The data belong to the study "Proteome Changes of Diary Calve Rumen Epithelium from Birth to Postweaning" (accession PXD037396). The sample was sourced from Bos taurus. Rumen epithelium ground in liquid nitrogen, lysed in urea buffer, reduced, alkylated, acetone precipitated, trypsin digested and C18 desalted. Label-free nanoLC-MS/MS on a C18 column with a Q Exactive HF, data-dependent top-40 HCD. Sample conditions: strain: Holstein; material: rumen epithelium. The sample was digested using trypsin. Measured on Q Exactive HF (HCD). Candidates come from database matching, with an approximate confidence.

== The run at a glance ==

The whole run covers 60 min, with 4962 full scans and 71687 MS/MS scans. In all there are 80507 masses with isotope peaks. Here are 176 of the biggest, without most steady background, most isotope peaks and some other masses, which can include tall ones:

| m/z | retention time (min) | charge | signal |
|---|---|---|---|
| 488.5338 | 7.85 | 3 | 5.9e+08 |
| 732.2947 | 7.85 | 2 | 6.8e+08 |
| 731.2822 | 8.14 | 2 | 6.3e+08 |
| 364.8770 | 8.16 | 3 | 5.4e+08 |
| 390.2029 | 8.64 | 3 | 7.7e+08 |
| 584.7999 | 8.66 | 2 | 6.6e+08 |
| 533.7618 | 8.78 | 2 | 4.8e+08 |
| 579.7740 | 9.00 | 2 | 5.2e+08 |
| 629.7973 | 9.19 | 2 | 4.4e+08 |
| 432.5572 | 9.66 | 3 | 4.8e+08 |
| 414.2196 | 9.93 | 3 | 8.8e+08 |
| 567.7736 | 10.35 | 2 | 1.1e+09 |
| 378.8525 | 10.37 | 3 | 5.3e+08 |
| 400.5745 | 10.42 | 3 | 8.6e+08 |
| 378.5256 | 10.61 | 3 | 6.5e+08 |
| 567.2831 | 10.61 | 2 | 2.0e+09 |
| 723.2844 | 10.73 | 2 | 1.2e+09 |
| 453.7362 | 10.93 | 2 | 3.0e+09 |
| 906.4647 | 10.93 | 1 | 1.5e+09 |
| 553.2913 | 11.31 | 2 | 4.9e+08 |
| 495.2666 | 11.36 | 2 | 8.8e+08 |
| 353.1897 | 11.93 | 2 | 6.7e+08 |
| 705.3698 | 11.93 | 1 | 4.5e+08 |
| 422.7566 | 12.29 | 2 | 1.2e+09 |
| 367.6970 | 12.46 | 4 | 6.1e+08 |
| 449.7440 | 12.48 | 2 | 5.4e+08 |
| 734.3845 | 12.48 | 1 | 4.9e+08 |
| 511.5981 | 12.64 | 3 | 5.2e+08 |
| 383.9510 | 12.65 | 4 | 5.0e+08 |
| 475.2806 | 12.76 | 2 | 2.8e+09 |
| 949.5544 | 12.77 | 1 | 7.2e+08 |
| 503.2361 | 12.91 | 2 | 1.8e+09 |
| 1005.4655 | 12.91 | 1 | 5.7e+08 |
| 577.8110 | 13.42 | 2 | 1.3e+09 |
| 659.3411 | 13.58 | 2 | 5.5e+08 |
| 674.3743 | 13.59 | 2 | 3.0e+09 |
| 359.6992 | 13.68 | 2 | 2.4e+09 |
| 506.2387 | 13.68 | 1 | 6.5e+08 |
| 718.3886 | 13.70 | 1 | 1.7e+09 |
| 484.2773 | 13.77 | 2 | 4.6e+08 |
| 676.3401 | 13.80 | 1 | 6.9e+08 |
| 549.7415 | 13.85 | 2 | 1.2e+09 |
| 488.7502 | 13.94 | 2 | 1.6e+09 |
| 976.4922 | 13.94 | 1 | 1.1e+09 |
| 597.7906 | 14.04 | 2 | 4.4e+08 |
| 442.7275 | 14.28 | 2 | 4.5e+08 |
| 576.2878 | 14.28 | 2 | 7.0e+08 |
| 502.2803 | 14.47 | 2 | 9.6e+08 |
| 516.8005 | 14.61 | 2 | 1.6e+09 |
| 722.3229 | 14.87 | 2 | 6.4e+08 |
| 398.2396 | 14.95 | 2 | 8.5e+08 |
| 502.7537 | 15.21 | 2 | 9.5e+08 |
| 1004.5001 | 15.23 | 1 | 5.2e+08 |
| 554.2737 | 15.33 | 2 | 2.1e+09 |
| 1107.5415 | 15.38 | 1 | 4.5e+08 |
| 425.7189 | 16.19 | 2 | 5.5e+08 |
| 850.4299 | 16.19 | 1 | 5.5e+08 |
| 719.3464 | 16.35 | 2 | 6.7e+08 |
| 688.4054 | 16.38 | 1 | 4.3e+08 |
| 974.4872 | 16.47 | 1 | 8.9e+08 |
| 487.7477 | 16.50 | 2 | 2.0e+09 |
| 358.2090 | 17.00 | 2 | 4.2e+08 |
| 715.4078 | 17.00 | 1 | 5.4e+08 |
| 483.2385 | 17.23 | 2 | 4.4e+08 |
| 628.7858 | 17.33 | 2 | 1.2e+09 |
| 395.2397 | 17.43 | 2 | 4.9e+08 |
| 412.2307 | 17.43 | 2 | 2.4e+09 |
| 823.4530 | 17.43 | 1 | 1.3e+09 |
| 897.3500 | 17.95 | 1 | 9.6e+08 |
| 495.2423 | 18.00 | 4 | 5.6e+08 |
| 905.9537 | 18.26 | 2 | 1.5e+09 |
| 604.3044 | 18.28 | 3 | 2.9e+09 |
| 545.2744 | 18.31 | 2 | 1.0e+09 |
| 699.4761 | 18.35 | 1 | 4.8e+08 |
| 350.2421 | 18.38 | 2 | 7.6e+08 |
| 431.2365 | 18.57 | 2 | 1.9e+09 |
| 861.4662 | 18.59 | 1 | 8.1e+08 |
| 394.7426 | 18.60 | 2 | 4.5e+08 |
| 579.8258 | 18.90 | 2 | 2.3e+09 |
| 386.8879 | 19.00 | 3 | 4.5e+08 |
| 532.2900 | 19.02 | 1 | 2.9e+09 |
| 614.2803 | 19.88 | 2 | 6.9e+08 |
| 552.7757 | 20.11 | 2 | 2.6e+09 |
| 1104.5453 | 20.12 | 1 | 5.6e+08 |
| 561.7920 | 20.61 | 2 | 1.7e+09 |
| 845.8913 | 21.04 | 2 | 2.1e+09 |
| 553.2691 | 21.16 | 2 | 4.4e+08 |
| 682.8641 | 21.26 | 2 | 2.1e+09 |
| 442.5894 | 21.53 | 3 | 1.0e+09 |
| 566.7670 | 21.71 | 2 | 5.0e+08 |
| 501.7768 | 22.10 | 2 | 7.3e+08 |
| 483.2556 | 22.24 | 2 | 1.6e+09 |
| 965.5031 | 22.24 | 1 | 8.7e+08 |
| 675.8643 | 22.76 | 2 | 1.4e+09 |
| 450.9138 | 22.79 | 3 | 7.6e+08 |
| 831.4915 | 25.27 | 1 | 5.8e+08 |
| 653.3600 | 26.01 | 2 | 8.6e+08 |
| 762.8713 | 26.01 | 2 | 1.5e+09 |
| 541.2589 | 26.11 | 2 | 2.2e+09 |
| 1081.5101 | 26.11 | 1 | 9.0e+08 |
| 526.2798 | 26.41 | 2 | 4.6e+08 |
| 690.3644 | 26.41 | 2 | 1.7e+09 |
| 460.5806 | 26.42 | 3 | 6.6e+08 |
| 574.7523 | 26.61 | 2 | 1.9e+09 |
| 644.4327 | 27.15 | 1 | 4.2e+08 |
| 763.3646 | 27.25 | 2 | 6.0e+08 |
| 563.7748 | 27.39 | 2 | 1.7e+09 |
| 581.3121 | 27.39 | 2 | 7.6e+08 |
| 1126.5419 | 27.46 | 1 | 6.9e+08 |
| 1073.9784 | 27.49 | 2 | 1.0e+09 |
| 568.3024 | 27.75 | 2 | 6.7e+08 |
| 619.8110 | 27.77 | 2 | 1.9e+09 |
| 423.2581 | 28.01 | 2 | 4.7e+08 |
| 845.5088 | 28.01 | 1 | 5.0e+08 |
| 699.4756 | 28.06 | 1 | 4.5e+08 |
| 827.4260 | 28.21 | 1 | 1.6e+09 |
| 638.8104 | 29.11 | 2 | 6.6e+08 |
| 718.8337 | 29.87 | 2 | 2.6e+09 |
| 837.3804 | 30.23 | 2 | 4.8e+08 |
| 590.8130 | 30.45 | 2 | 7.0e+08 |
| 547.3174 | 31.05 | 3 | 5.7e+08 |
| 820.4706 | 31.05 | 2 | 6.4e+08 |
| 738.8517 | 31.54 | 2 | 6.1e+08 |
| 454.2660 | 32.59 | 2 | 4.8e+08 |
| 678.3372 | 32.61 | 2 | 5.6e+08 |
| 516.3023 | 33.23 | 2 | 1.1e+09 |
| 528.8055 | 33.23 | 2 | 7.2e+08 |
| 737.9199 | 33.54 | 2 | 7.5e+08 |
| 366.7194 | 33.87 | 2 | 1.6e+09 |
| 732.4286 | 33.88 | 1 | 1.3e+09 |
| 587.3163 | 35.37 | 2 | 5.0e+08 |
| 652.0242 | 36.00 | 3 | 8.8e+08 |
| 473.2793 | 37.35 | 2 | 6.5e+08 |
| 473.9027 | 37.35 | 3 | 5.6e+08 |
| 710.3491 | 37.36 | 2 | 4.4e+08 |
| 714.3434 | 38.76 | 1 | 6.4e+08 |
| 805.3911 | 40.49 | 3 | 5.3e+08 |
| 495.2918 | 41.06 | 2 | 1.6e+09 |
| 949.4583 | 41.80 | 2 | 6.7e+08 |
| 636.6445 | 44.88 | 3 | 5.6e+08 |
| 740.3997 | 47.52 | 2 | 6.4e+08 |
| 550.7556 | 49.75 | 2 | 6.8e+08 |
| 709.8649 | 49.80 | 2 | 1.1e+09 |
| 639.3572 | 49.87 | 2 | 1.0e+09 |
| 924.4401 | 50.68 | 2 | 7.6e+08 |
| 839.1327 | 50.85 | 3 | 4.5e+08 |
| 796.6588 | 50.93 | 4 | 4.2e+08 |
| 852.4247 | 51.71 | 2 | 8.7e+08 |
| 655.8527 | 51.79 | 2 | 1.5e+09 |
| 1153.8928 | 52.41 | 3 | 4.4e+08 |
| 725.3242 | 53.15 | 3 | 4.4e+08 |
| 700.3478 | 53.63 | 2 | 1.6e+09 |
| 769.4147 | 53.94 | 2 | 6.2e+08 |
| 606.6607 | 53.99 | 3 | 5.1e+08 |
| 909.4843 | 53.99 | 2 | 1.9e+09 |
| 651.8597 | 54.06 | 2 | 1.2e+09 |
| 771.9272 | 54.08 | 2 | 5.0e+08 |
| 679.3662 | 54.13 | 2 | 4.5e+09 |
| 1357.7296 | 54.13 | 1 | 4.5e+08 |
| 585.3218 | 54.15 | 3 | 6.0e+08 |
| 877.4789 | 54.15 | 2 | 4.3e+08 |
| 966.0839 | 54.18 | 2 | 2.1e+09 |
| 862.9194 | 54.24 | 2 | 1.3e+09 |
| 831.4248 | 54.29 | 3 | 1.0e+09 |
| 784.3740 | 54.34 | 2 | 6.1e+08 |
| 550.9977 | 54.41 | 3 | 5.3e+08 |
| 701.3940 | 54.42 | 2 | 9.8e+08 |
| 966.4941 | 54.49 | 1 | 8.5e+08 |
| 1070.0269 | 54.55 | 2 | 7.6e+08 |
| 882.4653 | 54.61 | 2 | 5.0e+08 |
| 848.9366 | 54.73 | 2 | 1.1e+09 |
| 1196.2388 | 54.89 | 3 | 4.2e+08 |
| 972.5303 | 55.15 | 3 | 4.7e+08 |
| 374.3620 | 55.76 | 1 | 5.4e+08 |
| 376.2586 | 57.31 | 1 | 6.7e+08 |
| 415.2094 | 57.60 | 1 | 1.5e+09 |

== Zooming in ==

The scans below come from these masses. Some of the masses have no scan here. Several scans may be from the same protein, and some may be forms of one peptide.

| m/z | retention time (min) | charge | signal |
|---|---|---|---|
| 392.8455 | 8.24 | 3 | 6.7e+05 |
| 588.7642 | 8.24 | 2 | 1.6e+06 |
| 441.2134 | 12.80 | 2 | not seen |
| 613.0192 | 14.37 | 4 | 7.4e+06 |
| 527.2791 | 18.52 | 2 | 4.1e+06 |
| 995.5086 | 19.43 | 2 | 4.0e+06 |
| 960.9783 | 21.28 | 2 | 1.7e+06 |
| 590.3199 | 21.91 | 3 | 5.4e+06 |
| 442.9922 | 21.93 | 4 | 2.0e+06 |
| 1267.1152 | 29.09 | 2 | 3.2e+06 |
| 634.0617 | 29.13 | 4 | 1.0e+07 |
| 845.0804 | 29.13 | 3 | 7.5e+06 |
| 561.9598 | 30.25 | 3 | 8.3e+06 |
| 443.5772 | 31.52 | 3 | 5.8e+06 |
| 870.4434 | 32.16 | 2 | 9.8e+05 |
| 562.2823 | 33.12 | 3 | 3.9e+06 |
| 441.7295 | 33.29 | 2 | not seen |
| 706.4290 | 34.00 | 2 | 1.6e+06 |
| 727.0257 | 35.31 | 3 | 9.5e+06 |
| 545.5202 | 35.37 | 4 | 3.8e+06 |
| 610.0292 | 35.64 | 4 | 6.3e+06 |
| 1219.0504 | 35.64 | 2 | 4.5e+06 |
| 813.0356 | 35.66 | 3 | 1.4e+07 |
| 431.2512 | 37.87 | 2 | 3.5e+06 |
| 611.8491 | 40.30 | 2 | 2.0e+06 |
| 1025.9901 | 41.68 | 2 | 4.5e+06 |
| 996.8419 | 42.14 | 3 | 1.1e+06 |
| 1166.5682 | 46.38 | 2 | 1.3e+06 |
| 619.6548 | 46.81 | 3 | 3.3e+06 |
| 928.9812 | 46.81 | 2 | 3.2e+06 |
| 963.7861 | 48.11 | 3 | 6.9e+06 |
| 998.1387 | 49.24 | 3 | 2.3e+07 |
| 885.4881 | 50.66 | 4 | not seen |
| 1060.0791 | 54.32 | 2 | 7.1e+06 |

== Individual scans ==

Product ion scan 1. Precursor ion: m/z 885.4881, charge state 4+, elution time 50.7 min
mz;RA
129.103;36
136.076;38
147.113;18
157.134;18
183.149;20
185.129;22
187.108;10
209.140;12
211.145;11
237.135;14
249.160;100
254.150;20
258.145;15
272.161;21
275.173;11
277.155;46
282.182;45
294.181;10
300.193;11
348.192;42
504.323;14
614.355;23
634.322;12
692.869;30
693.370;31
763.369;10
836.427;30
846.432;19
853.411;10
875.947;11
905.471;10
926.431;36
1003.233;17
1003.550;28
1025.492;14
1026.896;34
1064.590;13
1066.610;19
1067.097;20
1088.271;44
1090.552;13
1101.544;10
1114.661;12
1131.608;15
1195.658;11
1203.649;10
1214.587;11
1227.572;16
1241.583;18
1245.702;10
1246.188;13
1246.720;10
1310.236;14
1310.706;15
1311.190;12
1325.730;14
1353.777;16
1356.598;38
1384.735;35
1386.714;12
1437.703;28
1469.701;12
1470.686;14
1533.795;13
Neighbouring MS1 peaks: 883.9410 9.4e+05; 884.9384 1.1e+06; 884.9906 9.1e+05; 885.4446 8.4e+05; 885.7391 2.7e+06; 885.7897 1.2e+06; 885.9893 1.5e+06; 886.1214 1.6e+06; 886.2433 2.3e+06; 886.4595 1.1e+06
Sequence: YIAIASTTVETKEPEKEIRPALELLEPIEQK (confidence 0.90)
From: Rab GDP dissociation inhibitor beta (GDI2, P50397)
Explained peaks: 129.10 -> y1-H2O+ | 136.08 -> Imm-Y | 147.11 -> y1+ | 249.16 -> a2+ | 254.15 -> int(IAS-H2O) | 258.15 -> y2-NH3+ | 272.16 -> int(IAS) | 275.17 -> y2+ | 277.16 -> b2+ | 282.18 -> int(PAL) | 348.19 -> b3+ | 614.36 -> y5+ | 1026.90 -> y27+++ | 1064.59 -> y28+++ | 1066.61 -> y18++ | 1088.27 -> y29+++ | 1131.61 -> b30+++ | 1245.70 -> y21++ | 1310.24 -> y22++
Apparently also in the isolation window: VSLLDDTVYEC[Carbamidomethyl]VVEK [z=2] - 187.11 -> b2+ | 300.19 -> b3+ | 634.32 -> y5+ | 763.37 -> y6+ | 926.43 -> y7+ | 1241.58 -> y10+ | 1356.60 -> y11+

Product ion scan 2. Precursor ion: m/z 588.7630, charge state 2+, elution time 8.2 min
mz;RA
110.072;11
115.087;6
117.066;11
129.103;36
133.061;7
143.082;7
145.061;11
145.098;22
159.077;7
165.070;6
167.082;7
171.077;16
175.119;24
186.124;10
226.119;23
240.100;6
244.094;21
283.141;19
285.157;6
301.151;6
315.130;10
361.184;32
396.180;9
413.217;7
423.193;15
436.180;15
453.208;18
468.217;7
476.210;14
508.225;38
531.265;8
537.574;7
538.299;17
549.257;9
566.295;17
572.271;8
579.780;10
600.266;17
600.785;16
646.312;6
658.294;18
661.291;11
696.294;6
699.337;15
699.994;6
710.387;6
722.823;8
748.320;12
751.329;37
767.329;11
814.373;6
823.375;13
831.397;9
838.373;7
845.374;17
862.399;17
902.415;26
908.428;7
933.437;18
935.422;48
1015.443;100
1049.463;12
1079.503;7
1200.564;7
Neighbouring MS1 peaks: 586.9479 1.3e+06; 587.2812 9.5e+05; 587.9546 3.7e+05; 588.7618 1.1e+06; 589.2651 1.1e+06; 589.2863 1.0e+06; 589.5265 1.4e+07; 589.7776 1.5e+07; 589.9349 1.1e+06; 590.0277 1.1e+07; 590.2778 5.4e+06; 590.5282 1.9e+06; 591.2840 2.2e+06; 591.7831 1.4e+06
Sequence: DQAYVC[Carbamidomethyl]HQR (confidence 0.99)
From: Glutamine--tRNA ligase (QARS1, Q3MHH4)
Explained peaks: 110.07 -> Imm-H | 175.12 -> y1+ | 244.09 -> b2+ | 315.13 -> b3+ | 423.19 -> y6-NH3++ | 600.27 -> y4+ | 699.34 -> y5+ | 845.37 -> y6-NH3+ | 862.40 -> y6+ | 933.44 -> y7+

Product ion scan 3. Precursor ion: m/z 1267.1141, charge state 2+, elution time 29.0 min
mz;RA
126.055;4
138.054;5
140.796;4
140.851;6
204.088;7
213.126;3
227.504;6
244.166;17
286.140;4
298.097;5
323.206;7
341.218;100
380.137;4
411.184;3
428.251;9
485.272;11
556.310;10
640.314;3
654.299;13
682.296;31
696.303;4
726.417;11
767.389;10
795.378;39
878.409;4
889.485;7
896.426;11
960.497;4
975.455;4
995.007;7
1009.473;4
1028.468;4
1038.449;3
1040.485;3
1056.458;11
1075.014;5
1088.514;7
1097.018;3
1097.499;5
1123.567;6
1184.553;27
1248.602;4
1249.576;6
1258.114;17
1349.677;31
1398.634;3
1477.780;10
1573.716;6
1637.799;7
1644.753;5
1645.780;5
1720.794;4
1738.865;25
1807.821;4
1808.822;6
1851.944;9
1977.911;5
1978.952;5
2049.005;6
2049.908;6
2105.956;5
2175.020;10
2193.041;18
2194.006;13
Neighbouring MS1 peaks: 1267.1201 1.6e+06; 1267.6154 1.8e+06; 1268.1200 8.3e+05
Sequence: VGEVC[Carbamidomethyl]HITC[Carbamidomethyl]KPEYAYGLAGSPPK (confidence 0.99)
From: Peptidyl-prolyl cis-trans isomerase FKBP4 (FKBP4, Q9TRY0)
Explained peaks: 244.17 -> y2+ | 286.14 -> b3+ | 298.10 -> int(C[Carbamidomethyl]H) | 323.21 -> y3-H2O+ | 341.22 -> y3+ | 411.18 -> int(C[Carbamidomethyl]HI) | 428.25 -> y4+ | 485.27 -> y5+ | 556.31 -> y6+ | 682.30 -> b6+ | 726.42 -> y8+ | 767.39 -> a7+ | 795.38 -> b7+ | 878.41 -> b8-H2O+ | 889.49 -> y9+ | 896.43 -> b8+ | 960.50 -> y10+ | 995.01 -> y18++ | 1028.47 -> a9+ | 1038.45 -> b9-H2O+ | 1056.46 -> b9+ | 1075.01 -> y19++ | 1088.51 -> b20-NH3++ | 1097.02 -> b20++ | 1123.57 -> y11+ | 1184.55 -> b10+ | 1258.11 -> parent-H2O++ | 1349.68 -> y13+ | 1477.78 -> y14+ | 1573.72 -> b13+ | 1637.80 -> y15+ | 1644.75 -> b14+ | 1738.87 -> y16+ | 1807.82 -> b15+ | 1808.82 -> b15+ 13C | 1851.94 -> y17+ | 1977.91 -> b17+ | 2105.96 -> b19+ | 2175.02 -> b20-H2O+ | 2193.04 -> b20+

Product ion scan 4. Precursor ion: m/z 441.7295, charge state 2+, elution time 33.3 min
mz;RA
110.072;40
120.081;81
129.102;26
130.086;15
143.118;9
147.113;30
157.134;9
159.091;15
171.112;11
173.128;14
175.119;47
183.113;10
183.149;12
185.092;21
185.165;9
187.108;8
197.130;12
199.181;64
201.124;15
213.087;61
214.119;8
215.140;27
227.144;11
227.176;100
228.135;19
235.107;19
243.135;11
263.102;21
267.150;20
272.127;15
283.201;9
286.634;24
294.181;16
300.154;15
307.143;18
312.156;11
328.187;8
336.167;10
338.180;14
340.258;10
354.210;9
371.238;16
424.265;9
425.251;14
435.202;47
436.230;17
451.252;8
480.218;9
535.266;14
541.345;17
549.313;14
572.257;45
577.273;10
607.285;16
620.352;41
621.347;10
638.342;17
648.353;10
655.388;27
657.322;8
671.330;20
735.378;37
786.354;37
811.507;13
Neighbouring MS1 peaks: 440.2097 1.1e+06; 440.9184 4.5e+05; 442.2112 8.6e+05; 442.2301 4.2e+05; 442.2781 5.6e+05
Sequence: FDALFNR (confidence 0.99)
From: CWF19-like protein 1 (CWF19L1, E1BG07)
Explained peaks: 120.08 -> Imm-F | 175.12 -> y1+ | 235.11 -> a2+ | 263.10 -> b2+ | 300.15 -> int(DAL) | 436.23 -> y3+ | 549.31 -> y4+ | 620.35 -> y5+ | 735.38 -> y6+

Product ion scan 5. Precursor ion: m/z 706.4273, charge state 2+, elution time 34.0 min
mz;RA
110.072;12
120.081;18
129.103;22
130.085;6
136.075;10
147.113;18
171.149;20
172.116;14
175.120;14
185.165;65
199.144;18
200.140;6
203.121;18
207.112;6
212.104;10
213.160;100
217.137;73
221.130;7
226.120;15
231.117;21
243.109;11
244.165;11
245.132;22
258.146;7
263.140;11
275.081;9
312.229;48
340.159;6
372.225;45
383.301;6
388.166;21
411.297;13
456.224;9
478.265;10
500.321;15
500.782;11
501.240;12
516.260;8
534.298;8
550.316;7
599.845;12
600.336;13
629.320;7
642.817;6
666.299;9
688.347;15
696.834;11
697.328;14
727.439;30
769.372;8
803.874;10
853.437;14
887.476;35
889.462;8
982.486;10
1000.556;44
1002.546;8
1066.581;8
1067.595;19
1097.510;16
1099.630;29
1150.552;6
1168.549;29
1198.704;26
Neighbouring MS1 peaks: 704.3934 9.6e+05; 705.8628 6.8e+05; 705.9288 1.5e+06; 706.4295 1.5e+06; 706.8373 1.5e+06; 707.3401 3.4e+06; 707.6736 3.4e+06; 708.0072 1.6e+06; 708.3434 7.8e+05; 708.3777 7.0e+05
Sequence: none found

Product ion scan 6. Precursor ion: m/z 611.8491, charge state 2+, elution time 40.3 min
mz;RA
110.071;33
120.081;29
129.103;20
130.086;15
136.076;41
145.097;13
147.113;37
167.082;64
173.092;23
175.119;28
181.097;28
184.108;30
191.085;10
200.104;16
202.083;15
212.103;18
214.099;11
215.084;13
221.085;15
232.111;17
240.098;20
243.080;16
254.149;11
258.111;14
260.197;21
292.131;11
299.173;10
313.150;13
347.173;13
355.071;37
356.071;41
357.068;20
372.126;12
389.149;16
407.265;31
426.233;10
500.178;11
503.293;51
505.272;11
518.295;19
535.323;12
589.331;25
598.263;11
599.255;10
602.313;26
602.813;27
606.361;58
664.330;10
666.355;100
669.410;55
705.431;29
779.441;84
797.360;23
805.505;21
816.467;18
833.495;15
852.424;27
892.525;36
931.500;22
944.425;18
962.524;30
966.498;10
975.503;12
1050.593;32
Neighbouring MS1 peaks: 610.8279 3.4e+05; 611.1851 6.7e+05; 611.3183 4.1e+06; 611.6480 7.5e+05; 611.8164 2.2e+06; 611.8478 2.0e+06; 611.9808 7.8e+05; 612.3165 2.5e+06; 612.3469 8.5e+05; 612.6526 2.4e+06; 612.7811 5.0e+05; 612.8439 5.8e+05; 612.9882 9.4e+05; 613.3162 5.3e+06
Sequence: ATGTLLYGLASR (confidence 0.90)
From: Glutamine--tRNA ligase (QARS1, Q3MHH4)
Explained peaks: 136.08 -> Imm-Y | 145.10 -> a2+ | 173.09 -> b2+ | 175.12 -> y1+ | 212.10 -> b3-H2O+ | 313.15 -> b4-H2O+ | 426.23 -> b5-H2O+ | 503.29 -> y5+ | 666.36 -> y6+ | 779.44 -> y7+ | 892.53 -> y8+ | 1050.59 -> y10+
Apparently also in the isolation window: QMEQVAQFLK [z=2] - 147.11 -> y1+ | 260.20 -> y2+ | 389.15 -> b3+ | 407.27 -> y3+ | 535.32 -> y4+ | 606.36 -> y5+ | 705.43 -> y6+ | 962.52 -> y8+

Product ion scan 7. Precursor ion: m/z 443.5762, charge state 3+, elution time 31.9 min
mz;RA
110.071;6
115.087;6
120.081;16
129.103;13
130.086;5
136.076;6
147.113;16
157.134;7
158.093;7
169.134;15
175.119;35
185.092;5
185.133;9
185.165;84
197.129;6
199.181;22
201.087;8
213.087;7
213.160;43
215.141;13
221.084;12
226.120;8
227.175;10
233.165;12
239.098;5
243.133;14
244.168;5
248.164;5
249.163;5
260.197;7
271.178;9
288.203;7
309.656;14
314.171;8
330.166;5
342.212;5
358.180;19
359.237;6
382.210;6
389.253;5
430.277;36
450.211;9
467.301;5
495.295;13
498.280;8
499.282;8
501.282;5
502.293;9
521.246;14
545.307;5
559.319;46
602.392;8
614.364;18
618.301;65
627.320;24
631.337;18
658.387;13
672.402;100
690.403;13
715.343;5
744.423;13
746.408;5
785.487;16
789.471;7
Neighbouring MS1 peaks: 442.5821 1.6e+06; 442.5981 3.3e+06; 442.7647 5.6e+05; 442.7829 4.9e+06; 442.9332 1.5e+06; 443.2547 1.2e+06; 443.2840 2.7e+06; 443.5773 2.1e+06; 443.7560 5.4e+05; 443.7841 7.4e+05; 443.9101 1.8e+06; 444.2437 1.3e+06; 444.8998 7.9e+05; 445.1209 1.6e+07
Sequence: FKIPGAPPASMGR (confidence 0.99)
From: Rab GDP dissociation inhibitor beta (GDI2, P50397)
Explained peaks: 120.08 -> Imm-F | 158.09 -> y1-NH3+ | 175.12 -> y1+ | 226.12 -> int(PGA) | 309.66 -> y6++ | 358.18 -> y7++ | 389.25 -> b3+ | 450.21 -> y4+ | 521.25 -> y5+ | 614.36 -> b6+ | 618.30 -> y6+
Apparently also in the isolation window: VLLEAAIR [z=2] - 213.16 -> b2+ | 288.20 -> y2+ | 359.24 -> y3+ | 430.28 -> y4+ | 559.32 -> y5+ | 672.40 -> y6+ | 785.49 -> y7+

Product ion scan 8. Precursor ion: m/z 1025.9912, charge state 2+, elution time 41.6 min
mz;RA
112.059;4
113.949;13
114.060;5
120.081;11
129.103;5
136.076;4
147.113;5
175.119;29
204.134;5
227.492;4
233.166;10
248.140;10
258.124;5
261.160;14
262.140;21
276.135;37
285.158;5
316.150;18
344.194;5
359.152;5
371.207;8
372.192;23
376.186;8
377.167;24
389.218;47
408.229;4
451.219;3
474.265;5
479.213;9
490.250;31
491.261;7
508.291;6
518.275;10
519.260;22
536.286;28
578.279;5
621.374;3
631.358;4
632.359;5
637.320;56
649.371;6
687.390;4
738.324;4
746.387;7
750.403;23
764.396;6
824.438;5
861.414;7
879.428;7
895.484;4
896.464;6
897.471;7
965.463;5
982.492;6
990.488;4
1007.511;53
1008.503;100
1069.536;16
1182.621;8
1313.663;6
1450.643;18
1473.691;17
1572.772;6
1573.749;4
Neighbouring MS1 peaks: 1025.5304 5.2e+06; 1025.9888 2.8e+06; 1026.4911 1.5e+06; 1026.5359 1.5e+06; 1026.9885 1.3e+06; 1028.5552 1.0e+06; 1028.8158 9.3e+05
Sequence: SDIYVC[Carbamidomethyl]MISSAHNVAAQGK (confidence 0.99)
From: Rab GDP dissociation inhibitor beta (GDI2, P50397)
Explained peaks: 129.10 -> y1-H2O+ | 136.08 -> Imm-Y | 147.11 -> y1+ | 204.13 -> y2+ | 316.15 -> b3+ | 451.22 -> a4+ | 474.27 -> y5+ | 479.21 -> b4+ | 578.28 -> b5+ | 824.44 -> y8+ | 895.48 -> y9+ | 1069.54 -> y11+ | 1182.62 -> y12+ | 1313.66 -> y13+ | 1473.69 -> y14+ | 1572.77 -> y15+

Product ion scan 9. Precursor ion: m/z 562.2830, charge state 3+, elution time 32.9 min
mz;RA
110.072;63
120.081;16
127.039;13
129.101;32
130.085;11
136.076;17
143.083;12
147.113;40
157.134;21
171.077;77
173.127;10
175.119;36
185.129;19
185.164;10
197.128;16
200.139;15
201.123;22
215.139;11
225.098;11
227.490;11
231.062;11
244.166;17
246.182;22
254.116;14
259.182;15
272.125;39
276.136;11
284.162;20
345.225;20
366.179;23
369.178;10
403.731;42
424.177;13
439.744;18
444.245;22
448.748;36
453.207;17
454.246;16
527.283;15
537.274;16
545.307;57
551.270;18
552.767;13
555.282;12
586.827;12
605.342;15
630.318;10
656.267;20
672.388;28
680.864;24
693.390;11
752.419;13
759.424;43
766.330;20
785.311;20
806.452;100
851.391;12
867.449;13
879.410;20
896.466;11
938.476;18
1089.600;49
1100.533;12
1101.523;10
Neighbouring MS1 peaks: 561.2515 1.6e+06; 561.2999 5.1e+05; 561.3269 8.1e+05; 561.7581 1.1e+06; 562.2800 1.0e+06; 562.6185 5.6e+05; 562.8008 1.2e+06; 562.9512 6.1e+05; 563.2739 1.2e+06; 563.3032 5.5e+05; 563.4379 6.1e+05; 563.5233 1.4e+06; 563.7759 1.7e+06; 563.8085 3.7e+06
Sequence: unidentified

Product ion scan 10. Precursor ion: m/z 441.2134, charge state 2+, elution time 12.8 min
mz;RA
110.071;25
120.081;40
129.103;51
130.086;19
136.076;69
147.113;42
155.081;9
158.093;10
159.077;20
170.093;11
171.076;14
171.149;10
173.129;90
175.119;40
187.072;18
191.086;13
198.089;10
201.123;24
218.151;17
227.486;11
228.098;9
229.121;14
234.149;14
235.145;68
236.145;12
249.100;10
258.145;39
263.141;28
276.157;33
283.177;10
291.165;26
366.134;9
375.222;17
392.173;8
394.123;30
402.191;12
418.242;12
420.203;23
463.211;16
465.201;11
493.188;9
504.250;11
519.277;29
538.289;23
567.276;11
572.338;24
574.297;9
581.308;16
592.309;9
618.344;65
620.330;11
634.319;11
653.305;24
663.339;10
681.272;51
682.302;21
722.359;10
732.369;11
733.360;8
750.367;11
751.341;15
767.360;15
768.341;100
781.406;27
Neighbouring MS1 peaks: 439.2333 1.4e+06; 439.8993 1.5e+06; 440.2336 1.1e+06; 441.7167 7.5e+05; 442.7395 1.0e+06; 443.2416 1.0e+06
Sequence: not identified

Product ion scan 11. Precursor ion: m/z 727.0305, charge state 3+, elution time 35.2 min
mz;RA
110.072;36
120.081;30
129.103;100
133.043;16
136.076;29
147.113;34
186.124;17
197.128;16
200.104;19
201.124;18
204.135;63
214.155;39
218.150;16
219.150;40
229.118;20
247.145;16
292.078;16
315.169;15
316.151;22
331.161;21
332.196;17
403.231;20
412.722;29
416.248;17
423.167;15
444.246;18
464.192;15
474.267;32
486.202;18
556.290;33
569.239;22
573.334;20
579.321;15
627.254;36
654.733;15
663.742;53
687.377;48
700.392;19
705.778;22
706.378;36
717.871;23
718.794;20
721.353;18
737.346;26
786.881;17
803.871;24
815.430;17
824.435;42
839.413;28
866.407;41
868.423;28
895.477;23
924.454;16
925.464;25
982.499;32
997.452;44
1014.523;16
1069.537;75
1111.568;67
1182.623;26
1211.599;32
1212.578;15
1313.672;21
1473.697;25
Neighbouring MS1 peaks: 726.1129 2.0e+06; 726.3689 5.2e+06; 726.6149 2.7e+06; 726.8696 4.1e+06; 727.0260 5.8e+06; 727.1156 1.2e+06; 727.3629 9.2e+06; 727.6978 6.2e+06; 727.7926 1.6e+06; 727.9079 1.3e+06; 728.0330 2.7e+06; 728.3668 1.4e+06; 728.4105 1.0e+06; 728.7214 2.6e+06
Compared with scan 8, the neutral mass is about 128.10 Da heavier. The peaks in common include scan 8's y2+, y5+, y8+, y9+, y11+, y12+, y13+ and y14+. Moved by the same mass: scan 8's b3+ to 444.25 (b4+ here), b5+ to 706.38 (b6+ here).
Sequence: KSDIYVC[Carbamidomethyl]MISSAHNVAAQGK (confidence 0.99)
From: Rab GDP dissociation inhibitor beta (GDI2, P50397)
Explained peaks: 110.07 -> Imm-H | 129.10 -> y1-H2O+ | 133.04 -> Imm-C(cam) | 136.08 -> Imm-Y | 147.11 -> y1+ | 186.12 -> y2-H2O+ | 200.10 -> int(AQ) | 201.12 -> int(IS) | 204.14 -> y2+ | 229.12 -> int(DI) | 292.08 -> int(C[Carbamidomethyl]M) | 315.17 -> y3-NH3+ | 316.15 -> int(SDI) | 331.16 -> b3+ | 332.20 -> y3+ | 403.23 -> y4+ | 412.72 -> y8++ | 416.25 -> a4+ | 423.17 -> int(YVC[Carbamidomethyl]) | 444.25 -> b4+ | 474.27 -> y5+ | 573.33 -> y6+ | 687.38 -> y7+ | 706.38 -> b6+ | 721.35 -> parent-NH3+++ | 737.35 -> y14++ | 786.88 -> y15++ | 803.87 -> b14++ | 824.44 -> y8+ | 866.41 -> b7+ | 868.42 -> y16++ | 895.48 -> y9+ | 924.45 -> b17++ | 982.50 -> y10+ | 997.45 -> b8+ | 1069.54 -> y11+ | 1182.62 -> y12+ | 1313.67 -> y13+ | 1473.70 -> y14+

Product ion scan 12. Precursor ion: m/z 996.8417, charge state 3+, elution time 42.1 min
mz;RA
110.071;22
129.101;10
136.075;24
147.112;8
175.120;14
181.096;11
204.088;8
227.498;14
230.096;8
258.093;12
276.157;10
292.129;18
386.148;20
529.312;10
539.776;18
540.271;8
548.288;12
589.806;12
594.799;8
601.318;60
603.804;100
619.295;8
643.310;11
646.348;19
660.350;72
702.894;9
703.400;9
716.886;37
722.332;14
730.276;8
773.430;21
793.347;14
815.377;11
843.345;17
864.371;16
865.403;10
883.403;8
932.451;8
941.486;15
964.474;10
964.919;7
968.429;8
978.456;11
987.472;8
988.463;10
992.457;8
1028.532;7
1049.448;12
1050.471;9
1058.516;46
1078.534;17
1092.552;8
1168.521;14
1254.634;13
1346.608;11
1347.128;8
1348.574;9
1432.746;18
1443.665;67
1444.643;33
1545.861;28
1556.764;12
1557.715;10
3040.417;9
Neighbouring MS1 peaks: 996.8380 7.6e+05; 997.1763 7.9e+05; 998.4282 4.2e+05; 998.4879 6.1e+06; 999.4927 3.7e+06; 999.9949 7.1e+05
Sequence: YQIHTGLQHQIILPC[Carbamidomethyl]QPSC[Carbamidomethyl]IPLDEK (confidence 0.99)
From: ARSB protein (ARSB, A6QLZ3)
Explained peaks: 110.07 -> Imm-H | 129.10 -> y1-H2O+ | 136.08 -> Imm-Y | 147.11 -> y1+ | 230.10 -> int(PC[Carbamidomethyl]-CO) | 258.09 -> int(PC[Carbamidomethyl]) | 276.16 -> y2+ | 292.13 -> b2+ | 386.15 -> int(PC[Carbamidomethyl]Q) | 539.78 -> b9++ | 594.80 -> b10-H2O++ | 601.32 -> y5+ | 603.80 -> b10++ | 643.31 -> b5+ | 660.35 -> b11++ | 716.89 -> b12++ | 722.33 -> y12++ | 773.43 -> b13++ | 941.49 -> b8+ | 1058.52 -> y9+ | 1078.53 -> b9+ | 1346.61 -> y11+ | 1432.75 -> b12+ | 1443.67 -> y12+ | 1545.86 -> b13+ | 1556.76 -> y13+

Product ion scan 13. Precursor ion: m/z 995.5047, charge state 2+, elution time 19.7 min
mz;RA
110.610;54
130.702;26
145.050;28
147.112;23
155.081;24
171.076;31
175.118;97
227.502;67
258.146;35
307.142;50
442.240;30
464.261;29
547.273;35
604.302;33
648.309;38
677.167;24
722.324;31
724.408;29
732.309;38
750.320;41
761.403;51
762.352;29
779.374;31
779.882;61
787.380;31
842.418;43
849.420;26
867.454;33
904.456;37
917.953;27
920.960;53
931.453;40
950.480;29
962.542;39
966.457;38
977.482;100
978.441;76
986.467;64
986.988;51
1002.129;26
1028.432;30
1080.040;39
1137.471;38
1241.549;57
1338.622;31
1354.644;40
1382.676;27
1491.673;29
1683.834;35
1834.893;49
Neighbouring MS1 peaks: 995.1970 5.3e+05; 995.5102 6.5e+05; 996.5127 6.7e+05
Sequence: GLSLQHIGRPHSGIDDC[Carbamidomethyl]K (confidence 0.85)
From: ERI1 exoribonuclease 3 (ERI3, A6QLH5)
Explained peaks: 147.11 -> y1+ | 258.15 -> b3+ | 307.14 -> y2+ | 842.42 -> b16++ | 962.54 -> b9+ | 986.47 -> parent-H2O++ | 986.99 -> parent-NH3++ | 1028.43 -> y9+ | 1241.55 -> y11+ | 1354.64 -> y12+ | 1491.67 -> y13+ | 1683.83 -> b16+

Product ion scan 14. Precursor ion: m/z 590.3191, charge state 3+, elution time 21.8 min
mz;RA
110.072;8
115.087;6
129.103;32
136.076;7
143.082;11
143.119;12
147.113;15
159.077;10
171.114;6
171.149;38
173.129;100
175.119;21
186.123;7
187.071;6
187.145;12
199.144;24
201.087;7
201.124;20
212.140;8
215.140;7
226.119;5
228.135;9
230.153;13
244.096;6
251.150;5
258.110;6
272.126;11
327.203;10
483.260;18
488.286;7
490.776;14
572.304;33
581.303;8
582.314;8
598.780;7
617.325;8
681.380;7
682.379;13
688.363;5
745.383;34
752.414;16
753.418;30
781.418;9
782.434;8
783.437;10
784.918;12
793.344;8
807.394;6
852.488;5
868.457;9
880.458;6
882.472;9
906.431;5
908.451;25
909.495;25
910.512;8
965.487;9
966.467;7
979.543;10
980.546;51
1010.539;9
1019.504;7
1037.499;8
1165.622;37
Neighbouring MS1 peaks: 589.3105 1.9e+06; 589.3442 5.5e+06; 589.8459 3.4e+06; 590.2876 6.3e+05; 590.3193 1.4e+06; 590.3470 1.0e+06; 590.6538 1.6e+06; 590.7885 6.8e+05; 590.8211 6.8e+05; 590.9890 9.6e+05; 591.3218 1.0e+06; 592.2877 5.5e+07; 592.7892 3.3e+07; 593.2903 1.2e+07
Sequence: SLSSTKPTVNEHDLLK (confidence 0.90)
From: Vacuolar protein sorting-associated protein 4B (VPS4B, Q0VD48)
Explained peaks: 110.07 -> Imm-H | 129.10 -> y1-H2O+ | 147.11 -> y1+ | 173.13 -> a2+ | 187.15 -> y3++ | 201.12 -> b2+ | 784.92 -> y14++ | 868.46 -> y7+ | 1165.62 -> y10+
Apparently also in the isolation window: VVAGVANALAHR [z=2] - 175.12 -> y1+ | 199.14 -> b2+ | 327.20 -> b4+ | 681.38 -> y6+ | 752.41 -> y7+ | 979.54 -> y10+

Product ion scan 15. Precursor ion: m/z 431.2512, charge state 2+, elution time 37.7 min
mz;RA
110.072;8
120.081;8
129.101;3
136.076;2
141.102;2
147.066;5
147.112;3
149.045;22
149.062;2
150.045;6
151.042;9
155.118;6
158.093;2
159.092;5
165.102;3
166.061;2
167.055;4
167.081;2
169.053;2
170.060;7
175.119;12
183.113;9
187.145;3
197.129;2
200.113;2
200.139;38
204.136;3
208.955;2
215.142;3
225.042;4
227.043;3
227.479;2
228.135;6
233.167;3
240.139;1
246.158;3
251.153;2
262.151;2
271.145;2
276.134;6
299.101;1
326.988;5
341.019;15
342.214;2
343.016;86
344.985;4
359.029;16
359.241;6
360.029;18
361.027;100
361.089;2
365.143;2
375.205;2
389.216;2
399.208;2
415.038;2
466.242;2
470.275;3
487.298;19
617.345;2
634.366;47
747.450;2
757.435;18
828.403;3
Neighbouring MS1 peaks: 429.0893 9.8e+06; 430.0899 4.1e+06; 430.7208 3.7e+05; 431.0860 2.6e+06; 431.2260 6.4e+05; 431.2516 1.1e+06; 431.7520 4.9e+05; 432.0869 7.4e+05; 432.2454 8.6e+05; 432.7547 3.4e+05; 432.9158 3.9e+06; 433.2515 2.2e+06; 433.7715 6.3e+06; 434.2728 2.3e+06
Sequence: NLFQLAR (confidence 0.99)
From: Vacuolar protein sorting-associated protein 4B (VPS4B, Q0VD48)
Explained peaks: 120.08 -> Imm-F | 158.09 -> y1-NH3+ | 175.12 -> y1+ | 200.14 -> a2+ | 228.14 -> b2+ | 246.16 -> y2+ | 342.21 -> y3-NH3+ | 359.24 -> y3+ | 375.21 -> b3+ | 389.22 -> int(LFQ) | 470.28 -> y4-NH3+ | 487.30 -> y4+ | 617.35 -> y5-NH3+ | 634.37 -> y5+ | 747.45 -> y6+

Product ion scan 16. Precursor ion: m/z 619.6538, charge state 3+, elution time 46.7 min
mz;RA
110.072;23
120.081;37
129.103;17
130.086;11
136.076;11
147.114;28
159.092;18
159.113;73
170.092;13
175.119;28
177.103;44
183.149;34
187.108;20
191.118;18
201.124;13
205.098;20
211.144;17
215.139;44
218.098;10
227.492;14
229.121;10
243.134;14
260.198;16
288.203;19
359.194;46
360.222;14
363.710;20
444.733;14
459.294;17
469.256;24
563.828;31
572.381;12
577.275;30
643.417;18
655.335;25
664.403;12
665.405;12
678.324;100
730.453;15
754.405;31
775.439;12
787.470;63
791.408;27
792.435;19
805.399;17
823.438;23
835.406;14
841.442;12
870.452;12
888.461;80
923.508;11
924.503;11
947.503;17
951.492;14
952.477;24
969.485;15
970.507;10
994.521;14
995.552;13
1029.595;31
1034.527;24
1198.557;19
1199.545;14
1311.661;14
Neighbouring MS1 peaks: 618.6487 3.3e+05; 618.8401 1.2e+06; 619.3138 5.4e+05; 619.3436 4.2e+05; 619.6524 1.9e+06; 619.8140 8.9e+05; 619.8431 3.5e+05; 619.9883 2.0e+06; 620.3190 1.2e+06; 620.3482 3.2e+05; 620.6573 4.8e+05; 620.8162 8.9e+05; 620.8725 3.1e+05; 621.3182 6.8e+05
Sequence: AFIHWVSQPLTC[Carbamidomethyl]EIR (confidence 0.99)
From: Glutamine--tRNA ligase (QARS1, Q3MHH4)
Explained peaks: 110.07 -> Imm-H | 120.08 -> Imm-F | 159.09 -> Imm-W | 175.12 -> y1+ | 191.12 -> a2+ | 288.20 -> y2+ | 444.73 -> y7++ | 469.26 -> b4+ | 577.28 -> y4+ | 655.34 -> b5+ | 678.32 -> y5+ | 754.41 -> b6+ | 791.41 -> y6+ | 841.44 -> b7+ | 870.45 -> y7-H2O+ | 888.46 -> y7+ | 951.49 -> b8-H2O+ | 952.48 -> b8-NH3+ | 969.49 -> b8+
Apparently also in the isolation window: GFSC[Carbamidomethyl]GSAIVGGVK [z=2] - 147.11 -> y1+ | 205.10 -> b2+ | 360.22 -> y4+ | 459.29 -> y5+ | 572.38 -> y6+ | 643.42 -> y7+ | 787.47 -> y9+ | 947.50 -> y10+ | 1034.53 -> y11+

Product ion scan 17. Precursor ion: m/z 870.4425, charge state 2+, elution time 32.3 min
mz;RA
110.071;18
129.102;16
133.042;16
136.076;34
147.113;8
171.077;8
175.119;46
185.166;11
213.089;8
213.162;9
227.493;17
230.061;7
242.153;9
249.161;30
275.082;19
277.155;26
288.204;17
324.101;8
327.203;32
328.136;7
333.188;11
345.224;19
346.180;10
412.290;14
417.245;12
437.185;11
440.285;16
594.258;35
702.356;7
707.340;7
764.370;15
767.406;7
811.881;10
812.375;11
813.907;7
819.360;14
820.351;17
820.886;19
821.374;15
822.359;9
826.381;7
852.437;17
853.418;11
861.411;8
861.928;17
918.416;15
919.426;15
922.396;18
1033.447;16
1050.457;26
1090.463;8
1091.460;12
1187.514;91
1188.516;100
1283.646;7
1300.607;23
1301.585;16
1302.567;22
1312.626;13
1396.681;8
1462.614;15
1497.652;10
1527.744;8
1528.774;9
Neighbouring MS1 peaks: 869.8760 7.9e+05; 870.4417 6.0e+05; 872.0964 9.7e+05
Sequence: IVNLLHQC[Carbamidomethyl]TEDEIR (confidence 0.99)
From: Secernin-3 (SCRN3, Q17QS0)
Explained peaks: 110.07 -> Imm-H | 133.04 -> Imm-C(cam) | 175.12 -> y1+ | 185.17 -> a2+ | 213.16 -> b2+ | 288.20 -> y2+ | 327.20 -> b3+ | 412.29 -> a4+ | 417.25 -> y3+ | 440.29 -> b4+ | 594.26 -> y9++ | 707.34 -> y11++ | 764.37 -> y12++ | 813.91 -> y13++ | 861.93 -> parent-NH3++ | 922.40 -> y7+ | 1050.46 -> y8+ | 1187.51 -> y9+ | 1188.52 -> y9+ 13C | 1300.61 -> y10+ | 1527.74 -> y12+

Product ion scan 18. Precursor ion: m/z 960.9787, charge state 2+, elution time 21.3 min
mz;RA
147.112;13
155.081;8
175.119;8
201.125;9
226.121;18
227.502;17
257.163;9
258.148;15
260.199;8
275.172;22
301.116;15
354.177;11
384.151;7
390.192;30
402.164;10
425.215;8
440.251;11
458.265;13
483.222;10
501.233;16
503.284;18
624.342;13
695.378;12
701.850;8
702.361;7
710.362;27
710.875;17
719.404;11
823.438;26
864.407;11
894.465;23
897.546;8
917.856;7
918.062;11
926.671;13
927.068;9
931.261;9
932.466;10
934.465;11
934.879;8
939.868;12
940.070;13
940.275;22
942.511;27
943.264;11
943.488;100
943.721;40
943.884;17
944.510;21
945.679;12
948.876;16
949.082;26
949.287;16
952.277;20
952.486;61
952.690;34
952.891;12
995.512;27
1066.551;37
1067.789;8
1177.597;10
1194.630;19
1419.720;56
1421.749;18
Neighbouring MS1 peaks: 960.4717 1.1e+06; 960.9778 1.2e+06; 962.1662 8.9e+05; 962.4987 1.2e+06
Sequence: VTN[Deamidated]GQPQQATAGAASGGYIK selected as M+1 (confidence 0.80); else VTNGQ[Deamidated]PQQATAGAASGGYIK selected as M+1 (confidence 0.10)
From: Synaptosomal-associated protein (SNAP23, A0ABZ3NNG4)
Explained peaks under the best match: 147.11 -> y1+ | 201.13 -> b2+ | 260.20 -> y2+ | 301.12 -> int(N[Deamidated]GQ) | 354.18 -> int(QPQ) | 402.16 -> int(TN[Deamidated]GQ) | 425.22 -> int(PQQA) | 483.22 -> b5-H2O+ | 501.23 -> b5+ | 624.34 -> y6+ | 695.38 -> y7+ | 701.85 -> y15-NH3++ | 710.36 -> y15++ | 823.44 -> y9+ | 894.47 -> y10+ | 995.51 -> y11+ | 1066.55 -> y12+ | 1177.60 -> y13-NH3+ | 1194.63 -> y13+ | 1419.72 -> y15+

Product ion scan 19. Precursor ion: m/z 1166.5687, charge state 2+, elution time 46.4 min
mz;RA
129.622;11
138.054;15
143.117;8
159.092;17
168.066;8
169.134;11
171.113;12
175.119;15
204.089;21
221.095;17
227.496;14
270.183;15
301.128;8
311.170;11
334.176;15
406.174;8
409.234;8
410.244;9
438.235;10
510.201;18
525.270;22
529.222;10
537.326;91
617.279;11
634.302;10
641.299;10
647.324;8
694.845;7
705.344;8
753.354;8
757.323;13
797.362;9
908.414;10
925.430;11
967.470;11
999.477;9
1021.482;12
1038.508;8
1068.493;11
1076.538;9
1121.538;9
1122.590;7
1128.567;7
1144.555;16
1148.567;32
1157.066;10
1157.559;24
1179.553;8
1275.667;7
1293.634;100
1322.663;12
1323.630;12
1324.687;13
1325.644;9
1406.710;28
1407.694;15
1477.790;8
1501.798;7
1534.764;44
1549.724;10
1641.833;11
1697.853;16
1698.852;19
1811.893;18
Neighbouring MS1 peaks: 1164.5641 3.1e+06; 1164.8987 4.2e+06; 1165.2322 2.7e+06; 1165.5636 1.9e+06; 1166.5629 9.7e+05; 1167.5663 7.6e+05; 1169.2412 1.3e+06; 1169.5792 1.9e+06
Sequence: GYIWNYGALPQTWEDPHRK selected as M+1 (confidence 0.99)
From: inorganic diphosphatase (PPA2, A0A3Q1LXA8)
Explained peaks: 159.09 -> Imm-W | 221.10 -> b2+ | 301.13 -> int(WN) | 334.18 -> b3+ | 406.17 -> int(NYGA) | 537.33 -> y4+ | 617.28 -> b5-NH3+ | 634.30 -> b5+ | 647.32 -> y10++ | 694.85 -> y11-H2O++ | 797.36 -> b6+ | 925.43 -> b8+ | 967.47 -> y7+ | 999.48 -> y16++ | 1021.48 -> b9-NH3+ | 1038.51 -> b9+ | 1128.57 -> y18-H2O++ | 1157.07 -> parent-H2O++ | 1157.56 -> parent-NH3++ | 1179.55 -> y9-NH3+ | 1293.63 -> y10+ | 1406.71 -> y11+ | 1534.76 -> y13+ | 1697.85 -> y14+ | 1698.85 -> y14+ 13C | 1811.89 -> y15+

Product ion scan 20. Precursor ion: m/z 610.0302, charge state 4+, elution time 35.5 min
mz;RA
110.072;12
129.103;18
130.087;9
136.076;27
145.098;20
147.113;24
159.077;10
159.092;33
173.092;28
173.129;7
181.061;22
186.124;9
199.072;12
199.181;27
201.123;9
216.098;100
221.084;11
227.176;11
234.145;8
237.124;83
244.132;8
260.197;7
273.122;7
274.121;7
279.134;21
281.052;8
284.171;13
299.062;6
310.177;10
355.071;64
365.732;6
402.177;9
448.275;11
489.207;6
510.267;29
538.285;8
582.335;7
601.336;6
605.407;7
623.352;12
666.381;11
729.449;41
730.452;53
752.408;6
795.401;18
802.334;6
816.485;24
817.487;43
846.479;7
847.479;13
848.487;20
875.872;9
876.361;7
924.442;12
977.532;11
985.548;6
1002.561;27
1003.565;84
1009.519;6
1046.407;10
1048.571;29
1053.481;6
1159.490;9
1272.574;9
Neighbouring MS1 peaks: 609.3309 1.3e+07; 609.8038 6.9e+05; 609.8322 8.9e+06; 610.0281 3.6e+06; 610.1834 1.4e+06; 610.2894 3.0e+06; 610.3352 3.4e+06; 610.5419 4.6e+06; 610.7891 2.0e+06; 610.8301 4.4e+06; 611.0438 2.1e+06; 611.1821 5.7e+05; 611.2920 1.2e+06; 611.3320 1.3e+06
Sequence: TYDATTHFETTC[Carbamidomethyl]DDIKDIYK (confidence 0.90)
From: Rab GDP dissociation inhibitor beta (GDI2, P50397)
Explained peaks: 110.07 -> Imm-H | 129.10 -> y1-H2O+ | 130.09 -> y1-NH3+ | 136.08 -> Imm-Y | 147.11 -> y1+ | 237.12 -> a2+ | 310.18 -> y2+ | 538.29 -> y4+ | 666.38 -> y5+ | 1009.52 -> y8+
Apparently also in the isolation window: LLEQWEKDDDIEEGDLPEHK [z=4] - 227.18 -> b2+ | 284.17 -> y2+ | 510.27 -> y4+ | 623.35 -> y5+ | 795.40 -> y7+ | 924.44 -> y8+ | 1053.48 -> y9+ | 1272.57 -> b10+

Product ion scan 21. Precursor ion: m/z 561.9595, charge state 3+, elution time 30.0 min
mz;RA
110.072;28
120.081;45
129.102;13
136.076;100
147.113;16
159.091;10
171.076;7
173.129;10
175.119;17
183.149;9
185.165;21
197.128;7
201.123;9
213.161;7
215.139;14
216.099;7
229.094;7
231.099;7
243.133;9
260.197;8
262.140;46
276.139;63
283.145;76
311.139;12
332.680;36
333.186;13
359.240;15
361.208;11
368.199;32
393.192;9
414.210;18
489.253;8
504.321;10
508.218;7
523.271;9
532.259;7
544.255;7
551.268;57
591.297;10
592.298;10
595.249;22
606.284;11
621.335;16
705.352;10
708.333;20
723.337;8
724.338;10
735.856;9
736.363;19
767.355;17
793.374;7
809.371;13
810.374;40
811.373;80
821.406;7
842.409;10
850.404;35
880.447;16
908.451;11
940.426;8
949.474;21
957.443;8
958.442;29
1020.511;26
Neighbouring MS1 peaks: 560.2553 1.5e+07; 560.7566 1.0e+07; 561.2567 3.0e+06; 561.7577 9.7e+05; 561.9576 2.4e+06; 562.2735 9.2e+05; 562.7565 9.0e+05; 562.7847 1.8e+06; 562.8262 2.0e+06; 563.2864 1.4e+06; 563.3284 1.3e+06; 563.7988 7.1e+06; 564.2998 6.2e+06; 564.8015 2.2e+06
Sequence: RGEAHLAVNDFDLAR (confidence 0.99)
From: Peptidyl-prolyl cis-trans isomerase FKBP4 (FKBP4, Q9TRY0)
Explained peaks: 110.07 -> Imm-H | 120.08 -> Imm-F | 175.12 -> y1+ | 276.14 -> b5++ | 332.68 -> b6++ | 359.24 -> y3+ | 368.20 -> b7++ | 414.21 -> b4+ | 523.27 -> a5+ | 551.27 -> b5+ | 621.34 -> y5+ | 736.36 -> y6+ | 850.40 -> y7+ | 949.47 -> y8+ | 1020.51 -> y9+

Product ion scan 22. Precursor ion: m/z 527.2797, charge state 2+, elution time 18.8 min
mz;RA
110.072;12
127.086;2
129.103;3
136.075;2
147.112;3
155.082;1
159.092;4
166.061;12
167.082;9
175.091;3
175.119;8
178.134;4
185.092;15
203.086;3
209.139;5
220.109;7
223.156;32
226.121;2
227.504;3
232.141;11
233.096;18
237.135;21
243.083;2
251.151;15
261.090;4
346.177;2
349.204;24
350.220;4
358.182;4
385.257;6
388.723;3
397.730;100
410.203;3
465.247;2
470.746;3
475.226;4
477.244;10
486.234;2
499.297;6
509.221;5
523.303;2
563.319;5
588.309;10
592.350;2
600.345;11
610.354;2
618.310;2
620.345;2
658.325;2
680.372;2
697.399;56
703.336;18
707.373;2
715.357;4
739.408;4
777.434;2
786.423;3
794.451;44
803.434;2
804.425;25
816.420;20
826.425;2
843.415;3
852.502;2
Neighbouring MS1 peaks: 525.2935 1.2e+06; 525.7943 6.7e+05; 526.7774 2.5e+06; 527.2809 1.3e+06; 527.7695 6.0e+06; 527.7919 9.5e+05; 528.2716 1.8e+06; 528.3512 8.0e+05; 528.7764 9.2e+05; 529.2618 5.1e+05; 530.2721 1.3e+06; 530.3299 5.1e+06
Sequence: VHIDIGADGR selected as M+1 (confidence 0.90)
From: Heterogeneous nuclear ribonucleoprotein H3 (HNRNPH3, A0A3Q1N8Z4)
Explained peaks: 110.07 -> Imm-H | 175.12 -> y1+ | 209.14 -> a2+ | 232.14 -> y2+ | 237.14 -> b2+ | 350.22 -> b3+ | 465.25 -> b4+ | 475.23 -> y5+ | 477.24 -> y9++ | 588.31 -> y6+ | 703.34 -> y7+ | 816.42 -> y8+
Apparently also in the isolation window: EMPPTNPIR [z=2] - 261.09 -> b2+ | 385.26 -> y3+ | 499.30 -> y4+ | 600.35 -> y5+ | 697.40 -> y6+ | 794.45 -> y7+

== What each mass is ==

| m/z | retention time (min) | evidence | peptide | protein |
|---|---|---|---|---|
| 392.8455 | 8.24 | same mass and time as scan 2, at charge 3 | DQAYVC[Carbamidomethyl]HQR | QARS1 |
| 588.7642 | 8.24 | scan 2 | DQAYVC[Carbamidomethyl]HQR | QARS1 |
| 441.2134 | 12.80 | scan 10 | unassigned | - |
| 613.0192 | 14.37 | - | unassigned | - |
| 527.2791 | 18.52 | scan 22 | VHIDIGADGR selected as M+1 | HNRNPH3 |
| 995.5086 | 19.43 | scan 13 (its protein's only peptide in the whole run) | GLSLQHIGRPHSGIDDC[Carbamidomethyl]K | ERI3 (rests on one peptide) |
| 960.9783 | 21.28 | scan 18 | VTN[Deamidated]GQPQQATAGAASGGYIK selected as M+1 (uncertain) | SNAP23 |
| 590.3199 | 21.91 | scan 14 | SLSSTKPTVNEHDLLK | VPS4B |
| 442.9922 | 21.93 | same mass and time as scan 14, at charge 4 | SLSSTKPTVNEHDLLK | VPS4B |
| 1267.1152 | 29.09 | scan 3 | VGEVC[Carbamidomethyl]HITC[Carbamidomethyl]KPEYAYGLAGSPPK | FKBP4 |
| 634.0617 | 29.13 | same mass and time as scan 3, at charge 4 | VGEVC[Carbamidomethyl]HITC[Carbamidomethyl]KPEYAYGLAGSPPK | FKBP4 |
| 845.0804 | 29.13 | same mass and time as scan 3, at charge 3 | VGEVC[Carbamidomethyl]HITC[Carbamidomethyl]KPEYAYGLAGSPPK | FKBP4 |
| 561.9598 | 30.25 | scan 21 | RGEAHLAVNDFDLAR | FKBP4 |
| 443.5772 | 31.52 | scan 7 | FKIPGAPPASMGR | GDI2 |
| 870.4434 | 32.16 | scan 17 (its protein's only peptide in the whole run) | IVNLLHQC[Carbamidomethyl]TEDEIR | SCRN3 (rests on one peptide) |
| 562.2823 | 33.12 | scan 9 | unassigned | - |
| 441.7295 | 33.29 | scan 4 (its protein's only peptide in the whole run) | FDALFNR | CWF19L1 (rests on one peptide) |
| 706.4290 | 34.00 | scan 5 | unassigned | - |
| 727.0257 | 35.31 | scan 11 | KSDIYVC[Carbamidomethyl]MISSAHNVAAQGK | GDI2 |
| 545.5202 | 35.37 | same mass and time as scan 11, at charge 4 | KSDIYVC[Carbamidomethyl]MISSAHNVAAQGK | GDI2 |
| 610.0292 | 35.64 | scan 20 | TYDATTHFETTC[Carbamidomethyl]DDIKDIYK | GDI2 |
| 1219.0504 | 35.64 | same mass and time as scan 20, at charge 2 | TYDATTHFETTC[Carbamidomethyl]DDIKDIYK | GDI2 |
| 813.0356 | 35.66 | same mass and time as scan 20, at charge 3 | TYDATTHFETTC[Carbamidomethyl]DDIKDIYK | GDI2 |
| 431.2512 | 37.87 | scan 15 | NLFQLAR | VPS4B |
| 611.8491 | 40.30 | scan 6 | ATGTLLYGLASR | QARS1 |
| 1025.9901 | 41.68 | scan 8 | SDIYVC[Carbamidomethyl]MISSAHNVAAQGK | GDI2 |
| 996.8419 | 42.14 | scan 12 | YQIHTGLQHQIILPC[Carbamidomethyl]QPSC[Carbamidomethyl]IPLDEK | ARSB |
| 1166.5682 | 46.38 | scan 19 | GYIWNYGALPQTWEDPHRK selected as M+1 | PPA2 |
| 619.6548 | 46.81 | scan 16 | AFIHWVSQPLTC[Carbamidomethyl]EIR | QARS1 |
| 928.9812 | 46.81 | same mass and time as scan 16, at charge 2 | AFIHWVSQPLTC[Carbamidomethyl]EIR | QARS1 |
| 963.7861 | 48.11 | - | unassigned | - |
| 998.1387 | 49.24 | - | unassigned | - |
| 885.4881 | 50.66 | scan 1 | YIAIASTTVETKEPEKEIRPALELLEPIEQK | GDI2 |
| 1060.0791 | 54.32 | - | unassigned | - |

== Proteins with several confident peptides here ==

- Scans 1, 7, 8, 11 and 20: 5 peptides of Rab GDP dissociation inhibitor beta (GDI2, P50397). These scans cover residues 56-68, 329-379 and 403-422 of its 445 residues.
- Scans 2, 6 and 16: 3 peptides of Glutamine--tRNA ligase (QARS1, Q3MHH4). These scans cover residues 51-62, 353-361 and 676-690 of its 775 residues.
- Scans 3 and 21: 2 peptides of Peptidyl-prolyl cis-trans isomerase FKBP4 (FKBP4, Q9TRY0). These scans cover residues 99-121 and 359-373 of its 459 residues.
- Scans 14 and 15: 2 peptides of Vacuolar protein sorting-associated protein 4B (VPS4B, Q0VD48). These scans cover residues 218-224 and 417-432 of its 444 residues.